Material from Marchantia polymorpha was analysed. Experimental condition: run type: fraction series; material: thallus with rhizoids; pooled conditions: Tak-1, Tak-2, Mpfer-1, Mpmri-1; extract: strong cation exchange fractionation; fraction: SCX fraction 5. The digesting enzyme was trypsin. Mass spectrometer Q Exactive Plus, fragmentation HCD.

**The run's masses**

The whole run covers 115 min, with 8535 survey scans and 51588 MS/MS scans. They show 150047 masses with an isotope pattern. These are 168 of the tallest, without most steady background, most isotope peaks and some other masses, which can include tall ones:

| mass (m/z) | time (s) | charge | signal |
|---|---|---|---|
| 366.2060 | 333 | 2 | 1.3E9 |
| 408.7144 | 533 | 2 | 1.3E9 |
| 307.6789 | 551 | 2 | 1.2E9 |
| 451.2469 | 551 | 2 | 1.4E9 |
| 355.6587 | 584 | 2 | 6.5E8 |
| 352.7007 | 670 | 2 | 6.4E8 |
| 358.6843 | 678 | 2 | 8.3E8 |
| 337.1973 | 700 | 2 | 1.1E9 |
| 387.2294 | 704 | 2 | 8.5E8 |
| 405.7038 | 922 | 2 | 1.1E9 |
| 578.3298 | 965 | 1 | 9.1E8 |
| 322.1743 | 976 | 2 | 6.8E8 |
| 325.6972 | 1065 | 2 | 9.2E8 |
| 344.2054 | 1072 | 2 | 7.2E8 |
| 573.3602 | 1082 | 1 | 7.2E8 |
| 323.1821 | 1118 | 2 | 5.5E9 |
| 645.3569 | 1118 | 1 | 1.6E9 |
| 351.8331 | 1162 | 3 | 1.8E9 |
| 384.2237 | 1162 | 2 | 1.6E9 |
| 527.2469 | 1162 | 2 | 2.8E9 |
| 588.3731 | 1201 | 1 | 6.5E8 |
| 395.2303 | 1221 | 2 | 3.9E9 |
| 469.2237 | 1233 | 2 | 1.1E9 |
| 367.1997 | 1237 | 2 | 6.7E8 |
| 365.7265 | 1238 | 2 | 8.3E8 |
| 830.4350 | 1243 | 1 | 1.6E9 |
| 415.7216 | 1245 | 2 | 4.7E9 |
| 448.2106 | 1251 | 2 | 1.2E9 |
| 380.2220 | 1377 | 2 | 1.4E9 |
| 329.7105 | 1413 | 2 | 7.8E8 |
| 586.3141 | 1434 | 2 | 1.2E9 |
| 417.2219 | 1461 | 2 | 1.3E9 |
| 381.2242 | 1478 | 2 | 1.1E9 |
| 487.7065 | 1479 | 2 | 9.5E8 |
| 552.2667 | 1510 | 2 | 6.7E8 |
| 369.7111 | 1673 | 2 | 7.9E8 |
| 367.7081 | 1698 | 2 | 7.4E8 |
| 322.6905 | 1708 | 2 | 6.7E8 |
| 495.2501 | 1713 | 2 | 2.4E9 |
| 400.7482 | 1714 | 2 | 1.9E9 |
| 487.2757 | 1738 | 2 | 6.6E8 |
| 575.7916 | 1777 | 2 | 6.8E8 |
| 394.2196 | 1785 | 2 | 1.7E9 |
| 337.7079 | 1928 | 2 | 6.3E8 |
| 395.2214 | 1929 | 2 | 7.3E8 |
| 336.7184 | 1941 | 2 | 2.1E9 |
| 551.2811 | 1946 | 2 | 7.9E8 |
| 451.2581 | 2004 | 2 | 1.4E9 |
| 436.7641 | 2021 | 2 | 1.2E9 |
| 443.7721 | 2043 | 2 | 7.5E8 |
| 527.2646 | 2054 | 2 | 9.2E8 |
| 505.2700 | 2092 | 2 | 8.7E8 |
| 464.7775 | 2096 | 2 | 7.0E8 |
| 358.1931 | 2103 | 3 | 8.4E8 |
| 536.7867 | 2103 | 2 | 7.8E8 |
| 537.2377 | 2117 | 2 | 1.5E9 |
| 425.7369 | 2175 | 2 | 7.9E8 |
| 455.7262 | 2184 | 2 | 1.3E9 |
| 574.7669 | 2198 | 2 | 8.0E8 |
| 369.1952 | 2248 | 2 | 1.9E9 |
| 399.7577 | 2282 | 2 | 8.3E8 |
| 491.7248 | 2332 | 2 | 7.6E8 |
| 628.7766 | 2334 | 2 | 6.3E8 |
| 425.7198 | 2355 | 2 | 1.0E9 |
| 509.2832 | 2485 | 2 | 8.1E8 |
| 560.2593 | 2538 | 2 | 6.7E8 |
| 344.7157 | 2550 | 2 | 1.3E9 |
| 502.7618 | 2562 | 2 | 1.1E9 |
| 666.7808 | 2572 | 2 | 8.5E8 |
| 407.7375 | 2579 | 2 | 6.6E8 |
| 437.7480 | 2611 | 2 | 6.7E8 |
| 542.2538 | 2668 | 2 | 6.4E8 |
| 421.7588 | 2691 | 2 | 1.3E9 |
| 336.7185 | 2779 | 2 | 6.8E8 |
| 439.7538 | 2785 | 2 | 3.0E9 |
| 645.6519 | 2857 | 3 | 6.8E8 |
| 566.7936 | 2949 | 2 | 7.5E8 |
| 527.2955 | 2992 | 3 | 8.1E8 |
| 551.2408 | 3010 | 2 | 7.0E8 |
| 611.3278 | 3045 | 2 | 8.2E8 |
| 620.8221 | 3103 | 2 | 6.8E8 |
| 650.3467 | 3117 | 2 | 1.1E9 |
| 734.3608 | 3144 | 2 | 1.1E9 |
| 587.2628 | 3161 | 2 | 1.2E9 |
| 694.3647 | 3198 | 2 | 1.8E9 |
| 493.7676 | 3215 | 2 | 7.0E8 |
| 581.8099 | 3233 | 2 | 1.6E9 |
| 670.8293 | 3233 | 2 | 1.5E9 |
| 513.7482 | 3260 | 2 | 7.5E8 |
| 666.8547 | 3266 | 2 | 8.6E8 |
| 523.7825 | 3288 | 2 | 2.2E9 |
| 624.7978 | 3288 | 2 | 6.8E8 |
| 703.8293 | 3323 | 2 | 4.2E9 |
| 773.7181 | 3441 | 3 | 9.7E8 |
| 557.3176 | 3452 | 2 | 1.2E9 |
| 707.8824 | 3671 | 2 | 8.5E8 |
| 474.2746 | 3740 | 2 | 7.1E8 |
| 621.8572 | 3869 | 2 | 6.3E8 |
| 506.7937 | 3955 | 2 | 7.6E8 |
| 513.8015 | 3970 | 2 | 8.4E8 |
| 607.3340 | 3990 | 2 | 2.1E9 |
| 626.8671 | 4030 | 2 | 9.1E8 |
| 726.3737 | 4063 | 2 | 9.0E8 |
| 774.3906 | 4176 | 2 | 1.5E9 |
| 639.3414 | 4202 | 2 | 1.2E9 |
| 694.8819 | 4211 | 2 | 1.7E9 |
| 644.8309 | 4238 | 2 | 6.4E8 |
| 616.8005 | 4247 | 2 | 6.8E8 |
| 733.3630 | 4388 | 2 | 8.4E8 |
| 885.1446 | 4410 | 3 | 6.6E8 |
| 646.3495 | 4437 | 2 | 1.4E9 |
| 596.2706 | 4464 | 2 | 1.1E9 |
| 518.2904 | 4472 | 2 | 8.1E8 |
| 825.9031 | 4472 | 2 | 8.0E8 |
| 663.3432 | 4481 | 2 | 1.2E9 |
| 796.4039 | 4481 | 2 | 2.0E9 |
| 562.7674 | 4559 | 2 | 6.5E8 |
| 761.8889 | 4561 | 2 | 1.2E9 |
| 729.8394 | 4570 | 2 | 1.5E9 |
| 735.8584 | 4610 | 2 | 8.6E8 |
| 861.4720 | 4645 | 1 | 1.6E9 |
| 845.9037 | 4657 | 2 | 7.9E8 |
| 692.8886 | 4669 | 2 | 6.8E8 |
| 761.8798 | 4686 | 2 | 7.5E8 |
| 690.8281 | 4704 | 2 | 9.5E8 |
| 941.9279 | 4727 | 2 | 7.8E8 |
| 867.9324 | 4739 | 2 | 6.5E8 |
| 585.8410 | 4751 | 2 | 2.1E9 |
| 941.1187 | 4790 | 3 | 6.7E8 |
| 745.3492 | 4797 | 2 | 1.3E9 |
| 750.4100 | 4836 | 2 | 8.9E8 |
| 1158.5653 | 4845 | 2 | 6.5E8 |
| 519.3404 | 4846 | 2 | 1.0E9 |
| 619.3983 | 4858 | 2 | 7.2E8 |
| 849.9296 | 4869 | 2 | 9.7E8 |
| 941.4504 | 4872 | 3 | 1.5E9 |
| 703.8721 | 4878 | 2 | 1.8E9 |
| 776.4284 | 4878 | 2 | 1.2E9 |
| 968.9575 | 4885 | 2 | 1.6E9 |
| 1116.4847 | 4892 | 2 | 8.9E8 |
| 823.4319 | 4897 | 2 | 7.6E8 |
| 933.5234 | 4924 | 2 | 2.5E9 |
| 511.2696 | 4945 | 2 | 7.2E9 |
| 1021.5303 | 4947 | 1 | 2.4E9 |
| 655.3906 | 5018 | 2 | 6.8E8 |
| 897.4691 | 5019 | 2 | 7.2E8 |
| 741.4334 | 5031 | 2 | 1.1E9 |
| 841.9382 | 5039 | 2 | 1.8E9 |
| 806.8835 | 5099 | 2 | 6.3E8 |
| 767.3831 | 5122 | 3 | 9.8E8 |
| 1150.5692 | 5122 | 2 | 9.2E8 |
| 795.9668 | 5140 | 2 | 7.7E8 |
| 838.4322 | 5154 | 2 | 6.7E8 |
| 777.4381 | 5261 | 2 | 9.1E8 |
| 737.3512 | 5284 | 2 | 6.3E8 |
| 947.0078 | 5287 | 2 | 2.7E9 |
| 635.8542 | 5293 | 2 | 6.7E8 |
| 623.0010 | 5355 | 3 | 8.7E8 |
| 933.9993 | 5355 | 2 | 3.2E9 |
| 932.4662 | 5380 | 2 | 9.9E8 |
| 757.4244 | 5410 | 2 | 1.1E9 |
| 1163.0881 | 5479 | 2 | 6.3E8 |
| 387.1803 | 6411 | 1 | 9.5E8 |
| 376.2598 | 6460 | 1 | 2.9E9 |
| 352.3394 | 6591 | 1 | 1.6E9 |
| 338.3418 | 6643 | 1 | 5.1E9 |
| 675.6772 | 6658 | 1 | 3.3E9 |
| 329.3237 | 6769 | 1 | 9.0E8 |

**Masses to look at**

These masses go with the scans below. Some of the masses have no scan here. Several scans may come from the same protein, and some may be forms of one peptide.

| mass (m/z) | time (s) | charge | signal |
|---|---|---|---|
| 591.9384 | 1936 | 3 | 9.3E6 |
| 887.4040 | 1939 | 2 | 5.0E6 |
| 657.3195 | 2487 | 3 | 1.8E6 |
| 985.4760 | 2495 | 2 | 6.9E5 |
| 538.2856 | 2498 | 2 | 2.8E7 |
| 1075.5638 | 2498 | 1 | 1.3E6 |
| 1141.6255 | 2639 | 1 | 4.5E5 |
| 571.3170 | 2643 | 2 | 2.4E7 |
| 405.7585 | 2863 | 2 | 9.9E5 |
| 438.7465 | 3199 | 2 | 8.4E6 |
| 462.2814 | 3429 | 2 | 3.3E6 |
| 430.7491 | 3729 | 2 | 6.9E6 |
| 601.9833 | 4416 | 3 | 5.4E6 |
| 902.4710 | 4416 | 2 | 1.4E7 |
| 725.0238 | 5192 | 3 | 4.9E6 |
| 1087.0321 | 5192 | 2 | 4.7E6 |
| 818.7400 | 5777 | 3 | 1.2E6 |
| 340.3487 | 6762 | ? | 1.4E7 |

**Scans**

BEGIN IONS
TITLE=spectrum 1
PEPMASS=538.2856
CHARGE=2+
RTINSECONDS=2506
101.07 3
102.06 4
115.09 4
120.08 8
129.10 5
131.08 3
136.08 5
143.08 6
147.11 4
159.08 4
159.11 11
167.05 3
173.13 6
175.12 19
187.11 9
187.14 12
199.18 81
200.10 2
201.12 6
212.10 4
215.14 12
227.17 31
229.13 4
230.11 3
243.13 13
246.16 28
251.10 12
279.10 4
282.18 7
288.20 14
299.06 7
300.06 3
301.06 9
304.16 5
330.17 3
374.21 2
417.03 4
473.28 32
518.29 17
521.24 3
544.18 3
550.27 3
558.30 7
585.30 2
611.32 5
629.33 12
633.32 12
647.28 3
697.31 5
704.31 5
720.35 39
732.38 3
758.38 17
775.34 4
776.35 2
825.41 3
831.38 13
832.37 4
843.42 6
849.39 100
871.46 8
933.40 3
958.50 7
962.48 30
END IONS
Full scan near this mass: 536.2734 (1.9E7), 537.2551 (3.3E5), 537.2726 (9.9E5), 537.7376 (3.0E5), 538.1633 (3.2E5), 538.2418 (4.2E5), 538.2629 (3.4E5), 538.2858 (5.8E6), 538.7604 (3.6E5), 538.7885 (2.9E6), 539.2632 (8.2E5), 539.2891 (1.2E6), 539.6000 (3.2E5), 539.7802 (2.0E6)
Candidate: ILESDTEIR
Assignment confidence: very high, 99%
Alternative assignments: none
Labelled peaks: 849.39 [y(7)], 199.18 [a(2)], 720.35 [y(6)], 227.17 [b(2)], 962.48 [y(8)], 175.12 [y(1)], 518.29 [y(4)], 288.20 [y(2)], 831.38 [y(7)-H2O], 243.13 [LE internal], 215.14 [LE-CO internal], 633.32 [y(5)], 102.06 [immonium E], 832.37 [y(7)-NH3], 330.17 [LES internal]

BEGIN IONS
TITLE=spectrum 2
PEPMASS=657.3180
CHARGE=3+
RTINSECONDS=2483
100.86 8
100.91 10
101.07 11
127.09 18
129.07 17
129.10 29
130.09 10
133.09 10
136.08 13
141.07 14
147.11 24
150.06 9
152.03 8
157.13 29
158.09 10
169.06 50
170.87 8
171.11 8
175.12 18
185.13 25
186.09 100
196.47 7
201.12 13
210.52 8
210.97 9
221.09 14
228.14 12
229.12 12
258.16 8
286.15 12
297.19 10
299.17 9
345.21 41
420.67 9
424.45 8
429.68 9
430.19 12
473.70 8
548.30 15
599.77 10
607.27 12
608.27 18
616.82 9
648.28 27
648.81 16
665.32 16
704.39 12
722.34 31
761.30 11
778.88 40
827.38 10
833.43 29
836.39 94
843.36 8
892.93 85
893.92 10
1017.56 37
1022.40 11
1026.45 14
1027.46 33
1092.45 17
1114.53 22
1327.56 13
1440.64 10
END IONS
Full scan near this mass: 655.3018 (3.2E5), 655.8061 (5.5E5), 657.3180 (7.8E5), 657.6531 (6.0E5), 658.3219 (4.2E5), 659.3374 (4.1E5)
Candidate: GQIDLNSQPEREEEPTK
Assignment confidence: very high, 99%
Alternative assignments: none
Labelled peaks: 186.09 [b(2)], 836.39 [y(14)++], 892.93 [y(15)++], 169.06 [b(2)-NH3], 345.21 [y(3)], 778.88 [y(13)++], 722.34 [y(12)++], 129.10 [y(1)-H2O], 147.11 [y(1)], 1114.53 [y(9)], 665.32 [y(11)++], 229.12 [y(4)-NH3++], 228.14 [LN internal], 101.07 [immonium Q], 158.09 [a(2)], 130.09 [y(1)-NH3], 299.17 [b(3)]

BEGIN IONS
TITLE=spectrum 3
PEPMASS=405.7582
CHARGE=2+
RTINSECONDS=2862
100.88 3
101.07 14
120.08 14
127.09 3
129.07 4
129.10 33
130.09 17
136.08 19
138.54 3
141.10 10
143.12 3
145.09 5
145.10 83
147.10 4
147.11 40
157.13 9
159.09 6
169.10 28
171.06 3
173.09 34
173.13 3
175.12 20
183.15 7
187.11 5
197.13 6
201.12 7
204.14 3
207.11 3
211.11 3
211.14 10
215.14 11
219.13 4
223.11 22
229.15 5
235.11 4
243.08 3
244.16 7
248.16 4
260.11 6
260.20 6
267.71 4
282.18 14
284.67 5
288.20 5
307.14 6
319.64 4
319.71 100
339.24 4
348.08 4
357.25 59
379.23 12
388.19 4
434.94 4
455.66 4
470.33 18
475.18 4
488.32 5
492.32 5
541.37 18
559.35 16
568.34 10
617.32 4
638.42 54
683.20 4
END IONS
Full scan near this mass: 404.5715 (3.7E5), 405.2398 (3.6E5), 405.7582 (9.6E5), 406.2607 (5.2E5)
Candidate: TAPALPLK
Assignment confidence: high, 95%
Alternative assignments: none
Labelled peaks: 319.71 [y(6)++], 145.10 [a(2)], 357.25 [y(3)], 638.42 [y(6)], 147.11 [y(1)], 173.09 [b(2)], 129.10 [y(1)-H2O], 169.10 [AP internal], 470.33 [y(4)], 541.37 [y(5)], 130.09 [y(1)-NH3], 282.18 [PAL internal], 379.23 [PALP internal], 141.10 [AP-CO internal], 211.14 [LP internal], 183.15 [LP-CO internal], 260.20 [y(2)], 492.32 [PALPL internal], 339.24 [y(3)-H2O]

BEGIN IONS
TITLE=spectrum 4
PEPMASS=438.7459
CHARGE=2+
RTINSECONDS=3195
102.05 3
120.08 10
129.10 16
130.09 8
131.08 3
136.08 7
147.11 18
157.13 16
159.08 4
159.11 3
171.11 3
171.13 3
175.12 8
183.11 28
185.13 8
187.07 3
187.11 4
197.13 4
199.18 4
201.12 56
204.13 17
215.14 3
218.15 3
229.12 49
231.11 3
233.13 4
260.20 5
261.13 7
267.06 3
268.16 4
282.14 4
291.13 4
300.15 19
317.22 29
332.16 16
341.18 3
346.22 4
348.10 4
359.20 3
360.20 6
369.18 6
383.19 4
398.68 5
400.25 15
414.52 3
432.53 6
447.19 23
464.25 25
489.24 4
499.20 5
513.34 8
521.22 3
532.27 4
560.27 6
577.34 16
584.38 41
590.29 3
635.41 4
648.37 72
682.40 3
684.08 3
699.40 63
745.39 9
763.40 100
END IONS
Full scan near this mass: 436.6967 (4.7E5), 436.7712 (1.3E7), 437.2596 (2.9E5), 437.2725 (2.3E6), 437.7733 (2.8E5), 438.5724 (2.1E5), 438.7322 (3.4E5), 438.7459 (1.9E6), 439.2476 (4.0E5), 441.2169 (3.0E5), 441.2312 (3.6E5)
Candidate: IDALM(+15.99)LGK
Assignment confidence: very high, 99%
Alternative assignments: none
Labelled peaks: 763.40 [y(7)], 648.37 [y(6)], 699.40 [y(7)-CH4SO], 201.12 [a(2)], 229.12 [b(2)], 584.38 [y(6)-CH4SO], 317.22 [y(3)], 464.25 [y(4)], 447.19 [DALM(+15.99) internal], 300.15 [b(3)], 147.11 [y(1)], 204.13 [y(2)], 157.13 [AL-CO internal], 577.34 [y(5)], 129.10 [y(1)-H2O], 332.16 [ALM(+15.99) internal], 400.25 [y(4)-CH4SO], 745.39 [y(7)-H2O], 185.13 [AL internal], 513.34 [y(5)-CH4SO], 130.09 [y(1)-NH3], 261.13 [LM(+15.99) internal], 560.27 [b(5)], 233.13 [LM(+15.99)-CO internal], 159.08 [DA-CO internal], 282.14 [b(3)-H2O], 187.11 [y(2)-NH3], 171.11 [LG internal], 187.07 [DA internal]

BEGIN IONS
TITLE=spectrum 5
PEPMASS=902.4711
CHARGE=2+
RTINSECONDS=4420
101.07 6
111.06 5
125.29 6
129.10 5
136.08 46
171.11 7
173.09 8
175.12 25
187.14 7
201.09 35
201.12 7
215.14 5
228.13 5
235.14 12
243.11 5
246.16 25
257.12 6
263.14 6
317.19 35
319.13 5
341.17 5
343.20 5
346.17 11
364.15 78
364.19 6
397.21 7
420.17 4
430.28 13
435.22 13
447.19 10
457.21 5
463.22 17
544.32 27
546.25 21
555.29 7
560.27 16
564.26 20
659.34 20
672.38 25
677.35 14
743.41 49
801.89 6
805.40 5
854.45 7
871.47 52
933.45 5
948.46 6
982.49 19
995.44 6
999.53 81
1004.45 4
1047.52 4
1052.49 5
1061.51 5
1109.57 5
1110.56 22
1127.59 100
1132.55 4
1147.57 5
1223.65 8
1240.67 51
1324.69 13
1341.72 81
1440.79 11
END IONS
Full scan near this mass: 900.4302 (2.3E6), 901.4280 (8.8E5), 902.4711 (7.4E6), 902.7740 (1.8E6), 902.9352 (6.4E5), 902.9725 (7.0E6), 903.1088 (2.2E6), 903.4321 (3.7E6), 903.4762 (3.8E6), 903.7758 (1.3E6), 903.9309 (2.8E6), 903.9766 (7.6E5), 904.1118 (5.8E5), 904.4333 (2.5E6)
Candidate: AEYVTLQQQAQNLAAR
Assignment confidence: very high, 99%
Alternative assignments: none
Labelled peaks: 1127.59 [y(10)], 1341.72 [y(12)], 999.53 [y(9)], 364.15 [b(3)], 871.47 [y(8)], 1240.67 [y(11)], 743.41 [y(7)], 136.08 [immonium Y], 201.09 [b(2)], 317.19 [y(3)], 544.32 [y(5)], 175.12 [y(1)], 672.38 [y(6)], 246.16 [y(2)], 1110.56 [y(10)-NH3], 546.25 [b(5)-H2O], 659.34 [b(6)-H2O], 564.26 [b(5)], 463.22 [b(4)], 677.35 [b(6)], 435.22 [a(4)], 430.28 [y(4)], 1324.69 [y(12)-NH3], 235.14 [YV-CO internal], 346.17 [YVT-H2O internal], 1440.79 [y(13)], 1223.65 [y(11)-NH3], 173.09 [a(2)], 187.14 [TL-CO internal], 201.12 [VT internal], 854.45 [y(8)-NH3], 263.14 [YV internal], 364.19 [YVT internal], 101.07 [immonium Q], 257.12 [QQ internal], 343.20 [TLQ internal], 215.14 [TL internal], 243.11 [QN internal], 228.13 [NL internal], 805.40 [b(7)], 1132.55 [b(10)]

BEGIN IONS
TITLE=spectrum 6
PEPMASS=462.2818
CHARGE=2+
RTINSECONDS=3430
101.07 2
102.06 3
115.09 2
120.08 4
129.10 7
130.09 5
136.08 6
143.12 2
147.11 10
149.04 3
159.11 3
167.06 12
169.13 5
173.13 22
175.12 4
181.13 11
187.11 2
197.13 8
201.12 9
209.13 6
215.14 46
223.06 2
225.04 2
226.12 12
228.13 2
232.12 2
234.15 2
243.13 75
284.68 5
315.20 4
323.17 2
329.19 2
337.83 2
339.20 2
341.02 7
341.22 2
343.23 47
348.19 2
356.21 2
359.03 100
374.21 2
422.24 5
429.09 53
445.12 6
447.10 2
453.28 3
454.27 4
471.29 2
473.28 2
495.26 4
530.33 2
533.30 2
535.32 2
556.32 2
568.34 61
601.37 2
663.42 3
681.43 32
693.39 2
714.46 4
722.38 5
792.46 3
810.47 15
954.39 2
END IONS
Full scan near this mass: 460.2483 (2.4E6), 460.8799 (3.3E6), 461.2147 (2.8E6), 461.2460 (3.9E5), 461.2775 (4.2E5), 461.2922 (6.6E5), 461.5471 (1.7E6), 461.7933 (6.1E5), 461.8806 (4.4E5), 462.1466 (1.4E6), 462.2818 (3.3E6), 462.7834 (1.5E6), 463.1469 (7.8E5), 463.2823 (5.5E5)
Candidate: IEIPQPVK
Assignment confidence: very high, 99%
Alternative assignments: none
Labelled peaks: 243.13 [b(2)], 568.34 [y(5)], 343.23 [y(3)], 215.14 [a(2)], 681.43 [y(6)], 810.47 [y(7)], 226.12 [PQ internal], 147.11 [y(1)], 197.13 [PV internal], 129.10 [y(1)-H2O], 130.09 [y(1)-NH3], 422.24 [PQPV internal], 284.68 [y(5)++], 169.13 [PV-CO internal], 454.27 [y(4)-NH3], 102.06 [immonium E], 453.28 [prec-H2O++], 792.46 [y(7)-H2O], 323.17 [PQP internal], 101.07 [immonium Q], 339.20 [IPQ internal], 341.22 [y(6)++], 471.29 [y(4)], 356.21 [b(3)]

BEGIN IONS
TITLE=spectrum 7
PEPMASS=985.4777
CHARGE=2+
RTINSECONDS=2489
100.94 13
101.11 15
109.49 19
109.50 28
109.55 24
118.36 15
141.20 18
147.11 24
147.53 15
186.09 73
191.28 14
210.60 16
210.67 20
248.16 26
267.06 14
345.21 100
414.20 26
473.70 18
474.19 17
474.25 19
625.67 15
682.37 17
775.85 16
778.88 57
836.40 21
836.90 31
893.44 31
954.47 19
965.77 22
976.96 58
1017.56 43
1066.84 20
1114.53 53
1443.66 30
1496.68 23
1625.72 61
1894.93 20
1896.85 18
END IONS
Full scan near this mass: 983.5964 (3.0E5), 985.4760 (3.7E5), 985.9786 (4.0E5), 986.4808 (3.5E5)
Same neutral mass as scan 2, at another charge and at about the same time. The peaks in common include that scan's b(2), y(1), y(3), y(9), y(13)++ and y(14)++.
Candidate: GQIDLNSQPEREEEPTK
Assignment confidence: very high, 99%
Alternative assignments: none
Labelled peaks: 345.21 [y(3)], 186.09 [b(2)], 1625.72 [b(14)], 976.96 [prec-NH3++], 778.88 [y(13)++], 1114.53 [y(9)], 836.90 [y(14)++ M+1], 1443.66 [y(12)], 414.20 [b(4)], 248.16 [y(2)], 147.11 [y(1)], 1496.68 [b(13)], 836.40 [y(14)++], 1894.93 [y(16)-H2O], 474.25 [y(4)], 101.11 [immonium K]

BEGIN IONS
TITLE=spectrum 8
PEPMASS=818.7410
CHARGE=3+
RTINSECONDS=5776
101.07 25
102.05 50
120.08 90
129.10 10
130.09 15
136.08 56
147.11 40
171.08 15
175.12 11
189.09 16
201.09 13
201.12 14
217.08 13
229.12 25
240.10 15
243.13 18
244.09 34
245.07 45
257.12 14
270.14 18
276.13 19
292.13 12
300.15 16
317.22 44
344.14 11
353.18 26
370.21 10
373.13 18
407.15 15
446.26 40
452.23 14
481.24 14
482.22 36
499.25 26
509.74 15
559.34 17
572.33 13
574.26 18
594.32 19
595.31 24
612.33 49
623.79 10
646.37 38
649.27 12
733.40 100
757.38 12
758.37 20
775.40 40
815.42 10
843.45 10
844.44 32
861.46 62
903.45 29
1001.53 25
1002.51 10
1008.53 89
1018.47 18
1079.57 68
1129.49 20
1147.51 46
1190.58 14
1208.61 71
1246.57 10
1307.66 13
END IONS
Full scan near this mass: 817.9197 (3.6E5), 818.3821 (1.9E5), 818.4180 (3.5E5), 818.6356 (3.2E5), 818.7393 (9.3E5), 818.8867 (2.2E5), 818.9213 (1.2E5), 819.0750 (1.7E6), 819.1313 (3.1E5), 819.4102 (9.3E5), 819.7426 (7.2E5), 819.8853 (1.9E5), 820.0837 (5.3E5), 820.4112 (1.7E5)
Candidate: QQLELYQDEVEAFQSSLEGLK
Assignment confidence: very high, 99%
Alternative assignments: none
Labelled peaks: 733.40 [y(7)], 120.08 [immonium F], 1008.53 [y(9)], 1208.61 [y(11)], 1079.57 [y(10)], 861.46 [y(8)], 136.08 [immonium Y], 102.05 [immonium E], 612.33 [b(5)], 1147.51 [b(9)], 245.07 [DE internal], 317.22 [y(3)], 147.11 [y(1)], 775.40 [b(6)], 446.26 [y(4)], 646.37 [y(6)], 482.22 [b(4)-NH3], 244.09 [QD internal], 844.44 [y(8)-NH3], 903.45 [b(7)], 499.25 [b(4)], 353.18 [b(3)-NH3], 229.12 [EV internal], 101.07 [a(1)], 595.31 [b(5)-NH3], 758.37 [b(6)-NH3], 594.32 [b(5)-H2O], 276.13 [FQ internal], 243.13 [LE internal], 373.13 [QDE internal], 1018.47 [b(8)], 559.34 [y(5)], 300.15 [VEA internal], 240.10 [b(2)-NH3], 407.15 [YQD internal], 130.09 [y(1)-NH3], 481.24 [b(4)-H2O], 257.12 [b(2)], 201.12 [SL internal], 217.08 [DE-CO internal], 201.09 [EA internal], 292.13 [YQ internal], 757.38 [b(6)-H2O], 344.14 [DEV internal], 129.10 [y(1)-H2O], 370.21 [b(3)], 843.45 [y(8)-H2O]

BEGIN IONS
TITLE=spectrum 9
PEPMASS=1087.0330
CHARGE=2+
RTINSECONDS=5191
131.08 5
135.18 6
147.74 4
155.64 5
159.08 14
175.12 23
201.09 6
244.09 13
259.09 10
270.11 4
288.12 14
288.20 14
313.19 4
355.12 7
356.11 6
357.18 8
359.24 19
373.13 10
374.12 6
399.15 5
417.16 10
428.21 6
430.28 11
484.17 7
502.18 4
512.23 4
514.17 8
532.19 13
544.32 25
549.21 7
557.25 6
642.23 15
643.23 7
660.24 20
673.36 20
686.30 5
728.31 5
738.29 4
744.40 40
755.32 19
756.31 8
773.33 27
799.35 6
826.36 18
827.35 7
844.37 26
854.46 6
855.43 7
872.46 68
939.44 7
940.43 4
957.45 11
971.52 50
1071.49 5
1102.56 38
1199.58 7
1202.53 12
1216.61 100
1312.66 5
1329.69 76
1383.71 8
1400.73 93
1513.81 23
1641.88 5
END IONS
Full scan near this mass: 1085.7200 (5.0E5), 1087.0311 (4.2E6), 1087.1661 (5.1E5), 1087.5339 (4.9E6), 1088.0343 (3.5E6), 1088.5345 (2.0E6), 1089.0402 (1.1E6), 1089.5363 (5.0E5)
Candidate: SAEEDQLALNMVQAENAALR
Assignment confidence: very high, 99%
Alternative assignments: none
Labelled peaks: 1216.61 [y(11)], 1400.73 [y(13)], 1329.69 [y(12)], 872.46 [y(8)], 971.52 [y(9)], 744.40 [y(7)], 1102.56 [y(10)], 773.33 [b(7)], 844.37 [b(8)], 544.32 [y(5)], 1513.81 [y(14)], 175.12 [y(1)], 673.36 [y(6)], 660.24 [b(6)], 755.32 [b(7)-H2O], 359.24 [y(3)], 826.36 [b(8)-H2O], 642.23 [b(6)-H2O], 288.20 [y(2)], 159.08 [b(2)], 288.12 [b(3)], 532.19 [b(5)], 244.09 [DQ internal], 1202.53 [b(11)], 957.45 [b(9)], 430.28 [y(4)], 259.09 [EE internal], 373.13 [EDQ internal], 417.16 [b(4)], 1383.71 [y(13)-NH3], 756.31 [b(7)-NH3], 357.18 [DQL internal], 514.17 [b(5)-H2O], 355.12 [EDQ-H2O internal], 939.44 [b(9)-H2O], 1199.58 [y(11)-NH3], 827.35 [b(8)-NH3], 855.43 [y(8)-NH3], 428.21 [DQLA internal], 201.09 [AE internal], 374.12 [EED internal], 356.11 [EED-H2O internal], 1312.66 [y(12)-NH3], 1641.88 [y(15)], 1071.49 [b(10)], 131.08 [a(2)], 399.15 [b(4)-H2O], 270.11 [b(3)-H2O], 502.18 [EEDQ internal], 313.19 [QLA internal], 940.43 [b(9)-NH3]

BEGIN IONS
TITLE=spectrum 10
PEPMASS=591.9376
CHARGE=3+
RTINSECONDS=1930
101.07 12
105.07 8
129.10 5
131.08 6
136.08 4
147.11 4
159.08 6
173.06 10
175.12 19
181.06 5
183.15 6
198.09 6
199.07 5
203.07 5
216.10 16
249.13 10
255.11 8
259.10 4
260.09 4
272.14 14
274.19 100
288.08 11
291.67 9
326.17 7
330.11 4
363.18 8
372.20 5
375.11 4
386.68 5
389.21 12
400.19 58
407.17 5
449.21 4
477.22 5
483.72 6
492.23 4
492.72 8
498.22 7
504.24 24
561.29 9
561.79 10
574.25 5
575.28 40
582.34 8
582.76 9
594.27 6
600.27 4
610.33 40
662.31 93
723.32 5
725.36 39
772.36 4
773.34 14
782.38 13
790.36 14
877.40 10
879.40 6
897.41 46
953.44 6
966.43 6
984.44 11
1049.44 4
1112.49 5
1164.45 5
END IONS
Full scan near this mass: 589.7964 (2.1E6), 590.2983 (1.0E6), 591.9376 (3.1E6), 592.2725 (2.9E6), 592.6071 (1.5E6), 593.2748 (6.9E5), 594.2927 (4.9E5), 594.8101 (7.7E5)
Candidate: DRQPLDGDSQSADDVR
Assignment confidence: very high, 99%
Alternative assignments: none
Labelled peaks: 274.19 [y(2)], 662.31 [y(6)], 400.19 [b(3)], 897.41 [b(8)], 610.33 [b(5)], 575.28 [y(5)], 725.36 [b(6)], 504.24 [y(4)], 175.12 [y(1)], 216.10 [SQ internal], 773.34 [y(7)-NH3], 790.36 [y(7)], 272.14 [b(2)], 782.38 [b(7)], 101.07 [immonium Q], 389.21 [y(3)], 288.08 [DGD internal], 984.44 [b(9)], 877.40 [y(8)], 249.13 [b(4)++], 173.06 [DG internal], 255.11 [b(2)-NH3], 492.72 [b(9)++], 363.18 [b(6)++], 498.22 [PLDGD internal], 326.17 [PLD internal], 483.72 [b(9)-H2O++], 131.08 [SA-CO internal], 879.40 [b(8)-H2O], 198.09 [SQ-H2O internal], 159.08 [SA internal], 966.43 [b(9)-H2O], 372.20 [a(3)], 386.68 [y(7)-H2O++], 203.07 [DS internal], 1112.49 [b(10)], 449.21 [b(8)++], 1049.44 [y(10)], 260.09 [GDS internal], 772.36 [y(7)-H2O], 600.27 [b(11)++], 375.11 [DGDS internal]

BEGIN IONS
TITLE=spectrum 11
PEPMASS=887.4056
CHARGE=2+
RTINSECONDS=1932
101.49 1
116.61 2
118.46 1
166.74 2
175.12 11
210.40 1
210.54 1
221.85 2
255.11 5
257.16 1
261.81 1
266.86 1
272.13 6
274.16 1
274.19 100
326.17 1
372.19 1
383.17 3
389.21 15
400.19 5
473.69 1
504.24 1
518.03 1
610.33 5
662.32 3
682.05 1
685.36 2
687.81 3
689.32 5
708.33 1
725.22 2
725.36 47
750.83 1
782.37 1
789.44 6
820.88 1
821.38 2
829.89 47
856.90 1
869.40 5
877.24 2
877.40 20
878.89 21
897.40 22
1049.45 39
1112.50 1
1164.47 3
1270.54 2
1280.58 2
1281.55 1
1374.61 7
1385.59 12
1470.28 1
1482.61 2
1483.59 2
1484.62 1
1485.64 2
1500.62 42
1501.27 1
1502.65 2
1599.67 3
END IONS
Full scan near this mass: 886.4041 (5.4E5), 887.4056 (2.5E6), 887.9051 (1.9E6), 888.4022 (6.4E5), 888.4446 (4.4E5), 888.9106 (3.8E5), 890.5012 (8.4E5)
The same neutral mass as scan 10, in a different charge state and at about the same time. The peaks in common include that scan's b(8), b(10), y(1), y(2), y(3), y(4), y(8) and y(10).
Candidate: DRQPLDGDSQSADDVR
Assignment confidence: very high, 99%
Alternative assignments: none
Labelled peaks: 274.19 [y(2)], 725.36 [b(6)], 829.89 [y(15)++], 1500.62 [b(14)], 1049.45 [y(10)], 897.40 [b(8)], 878.89 [prec-NH3++], 877.40 [y(8)], 389.21 [y(3)], 1385.59 [b(13)], 175.12 [y(1)], 1374.61 [y(13)], 272.13 [b(2)], 255.11 [b(2)-NH3], 610.33 [b(5)], 400.19 [b(3)], 383.17 [b(3)-NH3], 687.81 [y(13)++], 1599.67 [b(15)], 1164.47 [y(11)], 1483.59 [b(14)-NH3], 821.38 [y(15)-NH3++], 1485.64 [y(14)-NH3], 1482.61 [b(14)-H2O], 372.19 [y(3)-NH3], 257.16 [y(2)-NH3], 1112.50 [b(10)], 820.88 [y(15)-H2O++], 782.37 [b(7)], 708.33 [b(6)-NH3], 504.24 [y(4)], 326.17 [PLD internal]

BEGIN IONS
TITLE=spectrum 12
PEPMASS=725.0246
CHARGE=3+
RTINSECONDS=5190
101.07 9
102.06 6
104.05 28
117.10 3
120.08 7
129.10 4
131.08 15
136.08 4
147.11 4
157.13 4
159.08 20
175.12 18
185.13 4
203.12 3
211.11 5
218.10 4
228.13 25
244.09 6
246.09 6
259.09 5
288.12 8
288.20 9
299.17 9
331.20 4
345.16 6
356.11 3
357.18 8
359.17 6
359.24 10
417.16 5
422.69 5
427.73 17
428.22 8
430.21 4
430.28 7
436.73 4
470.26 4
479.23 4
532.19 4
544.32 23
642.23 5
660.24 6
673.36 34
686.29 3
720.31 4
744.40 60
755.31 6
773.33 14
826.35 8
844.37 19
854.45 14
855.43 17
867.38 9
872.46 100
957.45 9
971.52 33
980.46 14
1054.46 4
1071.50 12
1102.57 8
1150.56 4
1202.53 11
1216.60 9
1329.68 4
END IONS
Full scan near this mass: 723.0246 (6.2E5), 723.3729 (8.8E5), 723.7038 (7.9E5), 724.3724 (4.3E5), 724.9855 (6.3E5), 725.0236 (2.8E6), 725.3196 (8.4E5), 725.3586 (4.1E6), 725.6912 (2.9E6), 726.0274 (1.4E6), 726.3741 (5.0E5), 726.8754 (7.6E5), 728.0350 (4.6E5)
Same neutral mass as scan 9, in a different charge state and at about the same time. The peaks in common include scan 9's y(5), y(6), y(7), y(8), y(9), y(10), y(11) and y(12).
Candidate: SAEEDQLALNMVQAENAALR
Assignment confidence: very high, 99%
Alternative assignments: none
Labelled peaks: 872.46 [y(8)], 744.40 [y(7)], 673.36 [y(6)], 971.52 [y(9)], 104.05 [immonium M], 228.13 [LN internal], 544.32 [y(5)], 159.08 [b(2)], 844.37 [b(8)], 175.12 [y(1)], 855.43 [y(8)-NH3], 427.73 [y(8)-H2O++], 131.08 [a(2)], 854.45 [y(8)-H2O], 773.33 [b(7)], 1071.50 [b(10)], 1202.53 [b(11)], 359.24 [y(3)], 299.17 [ALN internal], 1216.60 [y(11)], 957.45 [b(9)], 288.20 [y(2)], 101.07 [immonium Q], 826.35 [b(8)-H2O], 288.12 [b(3)], 428.22 [y(8)-NH3++], 1102.57 [y(10)], 430.28 [y(4)], 102.06 [immonium E], 359.17 [LNM internal], 755.31 [b(7)-H2O], 244.09 [DQ internal], 246.09 [NM internal], 345.16 [NMV internal], 660.24 [b(6)], 259.09 [EE internal], 642.23 [b(6)-H2O], 417.16 [b(4)], 185.13 [LA internal], 1329.68 [y(12)], 218.10 [NM-CO internal], 1054.46 [b(10)-NH3], 430.21 [ALNM internal], 157.13 [LA-CO internal], 532.19 [b(5)], 436.73 [y(8)++]
Apparently also in the isolation window: ADLGIIFDTDVDR (2+, m/z 725.36): 357.18 [b(4)], 470.26 [b(5)], 720.31 [y(6)], 867.38 [y(7)], 980.46 [y(8)]

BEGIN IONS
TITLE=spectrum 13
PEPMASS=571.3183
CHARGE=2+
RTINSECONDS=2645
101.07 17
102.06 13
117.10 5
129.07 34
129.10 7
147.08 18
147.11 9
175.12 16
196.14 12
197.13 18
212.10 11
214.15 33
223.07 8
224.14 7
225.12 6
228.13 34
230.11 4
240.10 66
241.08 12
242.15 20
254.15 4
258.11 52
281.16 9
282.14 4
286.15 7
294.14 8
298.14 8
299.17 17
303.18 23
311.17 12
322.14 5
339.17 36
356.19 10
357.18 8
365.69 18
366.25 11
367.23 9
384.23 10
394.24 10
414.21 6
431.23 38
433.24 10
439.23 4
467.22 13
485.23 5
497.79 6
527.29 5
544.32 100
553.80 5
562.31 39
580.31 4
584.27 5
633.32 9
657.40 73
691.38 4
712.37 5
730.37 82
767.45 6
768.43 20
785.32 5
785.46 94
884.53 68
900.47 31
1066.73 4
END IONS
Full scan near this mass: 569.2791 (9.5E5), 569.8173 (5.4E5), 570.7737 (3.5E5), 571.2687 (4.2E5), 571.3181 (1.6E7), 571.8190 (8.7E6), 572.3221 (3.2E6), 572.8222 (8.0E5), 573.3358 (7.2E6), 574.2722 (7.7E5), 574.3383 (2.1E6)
Candidate: EQVQILQQR
Assignment confidence: very high, 99%
Alternative assignments: none
Labelled peaks: 544.32 [y(4)], 785.46 [y(6)], 657.40 [y(5)], 884.53 [y(7)], 240.10 [b(2)-H2O], 258.11 [b(2)], 431.23 [y(3)], 339.17 [b(3)-H2O], 228.13 [QV internal], 303.18 [y(2)], 768.43 [y(6)-NH3], 101.07 [immonium Q], 175.12 [y(1)], 102.06 [a(1)], 467.22 [b(4)-H2O], 241.08 [b(2)-NH3], 356.19 [QVQ internal], 357.18 [b(3)], 286.15 [y(2)-NH3], 414.21 [y(3)-NH3], 527.29 [y(4)-NH3], 485.23 [b(4)], 230.11 [a(2)], 580.31 [b(5)-H2O]
Apparently also in the isolation window: QLGLPAESAQK (2+, m/z 571.32): 147.11 [y(1)], 242.15 [b(2)], 299.17 [b(3)], 433.24 [y(4)], 633.32 [y(6)], 730.37 [y(7)], 900.47 [y(9)]

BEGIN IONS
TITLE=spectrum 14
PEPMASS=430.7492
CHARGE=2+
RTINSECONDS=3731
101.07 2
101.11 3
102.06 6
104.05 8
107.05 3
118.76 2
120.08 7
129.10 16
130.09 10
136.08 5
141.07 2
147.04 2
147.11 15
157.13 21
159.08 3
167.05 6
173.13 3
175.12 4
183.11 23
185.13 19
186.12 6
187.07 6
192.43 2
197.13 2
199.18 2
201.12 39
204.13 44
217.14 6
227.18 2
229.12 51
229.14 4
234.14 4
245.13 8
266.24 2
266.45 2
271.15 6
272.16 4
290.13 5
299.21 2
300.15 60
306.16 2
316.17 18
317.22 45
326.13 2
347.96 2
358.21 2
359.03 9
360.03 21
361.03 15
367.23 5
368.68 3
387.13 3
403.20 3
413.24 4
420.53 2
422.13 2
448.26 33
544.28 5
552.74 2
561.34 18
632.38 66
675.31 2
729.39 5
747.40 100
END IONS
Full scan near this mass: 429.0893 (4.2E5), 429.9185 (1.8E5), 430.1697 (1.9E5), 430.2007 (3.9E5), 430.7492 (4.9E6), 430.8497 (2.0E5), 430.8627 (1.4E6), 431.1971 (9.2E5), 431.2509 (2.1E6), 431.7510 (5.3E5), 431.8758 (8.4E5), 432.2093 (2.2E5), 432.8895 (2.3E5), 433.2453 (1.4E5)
Compared with scan 4, the neutral mass is about 15.99 Da lighter. Recurring here: that scan's b(2), b(3), y(1), y(2) and y(3). Shifted by that mass: scan 4's b(5) to 544.28, y(4) to 448.26, y(5) to 561.34, y(6) to 632.38, y(7) to 747.40.
Candidate: IDALMLGK
Assignment confidence: very high, 99%
Alternative assignments: none
Labelled peaks: 747.40 [y(7)], 632.38 [y(6)], 300.15 [b(3)], 229.12 [b(2)], 317.22 [y(3)], 204.13 [y(2)], 201.12 [a(2)], 448.26 [y(4)], 157.13 [AL-CO internal], 185.13 [AL internal], 561.34 [y(5)], 316.17 [ALM internal], 129.10 [y(1)-H2O], 147.11 [y(1)], 130.09 [y(1)-NH3], 104.05 [immonium M], 245.13 [LM internal], 186.12 [y(2)-H2O], 187.07 [DA internal], 217.14 [LM-CO internal], 544.28 [b(5)], 729.39 [y(7)-H2O], 272.16 [a(3)], 413.24 [b(4)], 159.08 [DA-CO internal], 101.11 [immonium K], 358.21 [LML internal], 299.21 [y(3)-H2O]

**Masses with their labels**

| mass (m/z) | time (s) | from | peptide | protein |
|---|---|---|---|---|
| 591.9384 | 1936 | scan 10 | DRQPLDGDSQSADDVR | starch synthase (A0AAF6AQA3) |
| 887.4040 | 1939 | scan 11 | DRQPLDGDSQSADDVR | starch synthase (A0AAF6AQA3) |
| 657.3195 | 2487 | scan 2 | GQIDLNSQPEREEEPTK | CW-type domain-containing protein (A0A176WMP6) |
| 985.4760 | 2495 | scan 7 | GQIDLNSQPEREEEPTK | CW-type domain-containing protein (A0A176WMP6) |
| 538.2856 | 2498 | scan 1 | ILESDTEIR | starch synthase (A0AAF6AQA3) |
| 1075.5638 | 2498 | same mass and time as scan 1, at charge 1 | ILESDTEIR | starch synthase (A0AAF6AQA3) |
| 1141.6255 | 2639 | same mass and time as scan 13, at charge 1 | EQVQILQQR | starch synthase (A0AAF6AQA3) |
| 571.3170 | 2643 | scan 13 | EQVQILQQR | starch synthase (A0AAF6AQA3) |
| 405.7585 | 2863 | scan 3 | TAPALPLK | CW-type domain-containing protein (A0A176WMP6) |
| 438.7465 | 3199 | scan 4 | IDALM(+15.99)LGK | starch synthase (A0AAF6AQA3) |
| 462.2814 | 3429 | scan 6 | IEIPQPVK | starch synthase (A0AAF6AQA3) |
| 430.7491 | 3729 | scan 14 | IDALMLGK | starch synthase (A0AAF6AQA3) |
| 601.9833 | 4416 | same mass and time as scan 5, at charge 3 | AEYVTLQQQAQNLAAR | starch synthase (A0AAF6AQA3) |
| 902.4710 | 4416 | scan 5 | AEYVTLQQQAQNLAAR | starch synthase (A0AAF6AQA3) |
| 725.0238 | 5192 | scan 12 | SAEEDQLALNMVQAENAALR | starch synthase (A0AAF6AQA3) |
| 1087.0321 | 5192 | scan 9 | SAEEDQLALNMVQAENAALR | starch synthase (A0AAF6AQA3) |
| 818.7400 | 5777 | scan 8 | QQLELYQDEVEAFQSSLEGLK | starch synthase (A0AAF6AQA3) |
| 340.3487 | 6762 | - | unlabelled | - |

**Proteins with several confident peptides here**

- Scans 1, 4, 5, 6, 8, 9, 10, 11, 12, 13 and 14: 8 peptides of starch synthase (Mp_1g14910, A0AAF6AQA3). These scans cover residues 95-110, 168-175, 299-314, 441-499 and 526-533 of its 1082 residues.
- Scans 2, 3 and 7: 2 peptides of CW-type domain-containing protein (AXG93_1593s1020, A0A176WMP6). These scans cover residues 65-72 and 1070-1086 of its 1187 residues.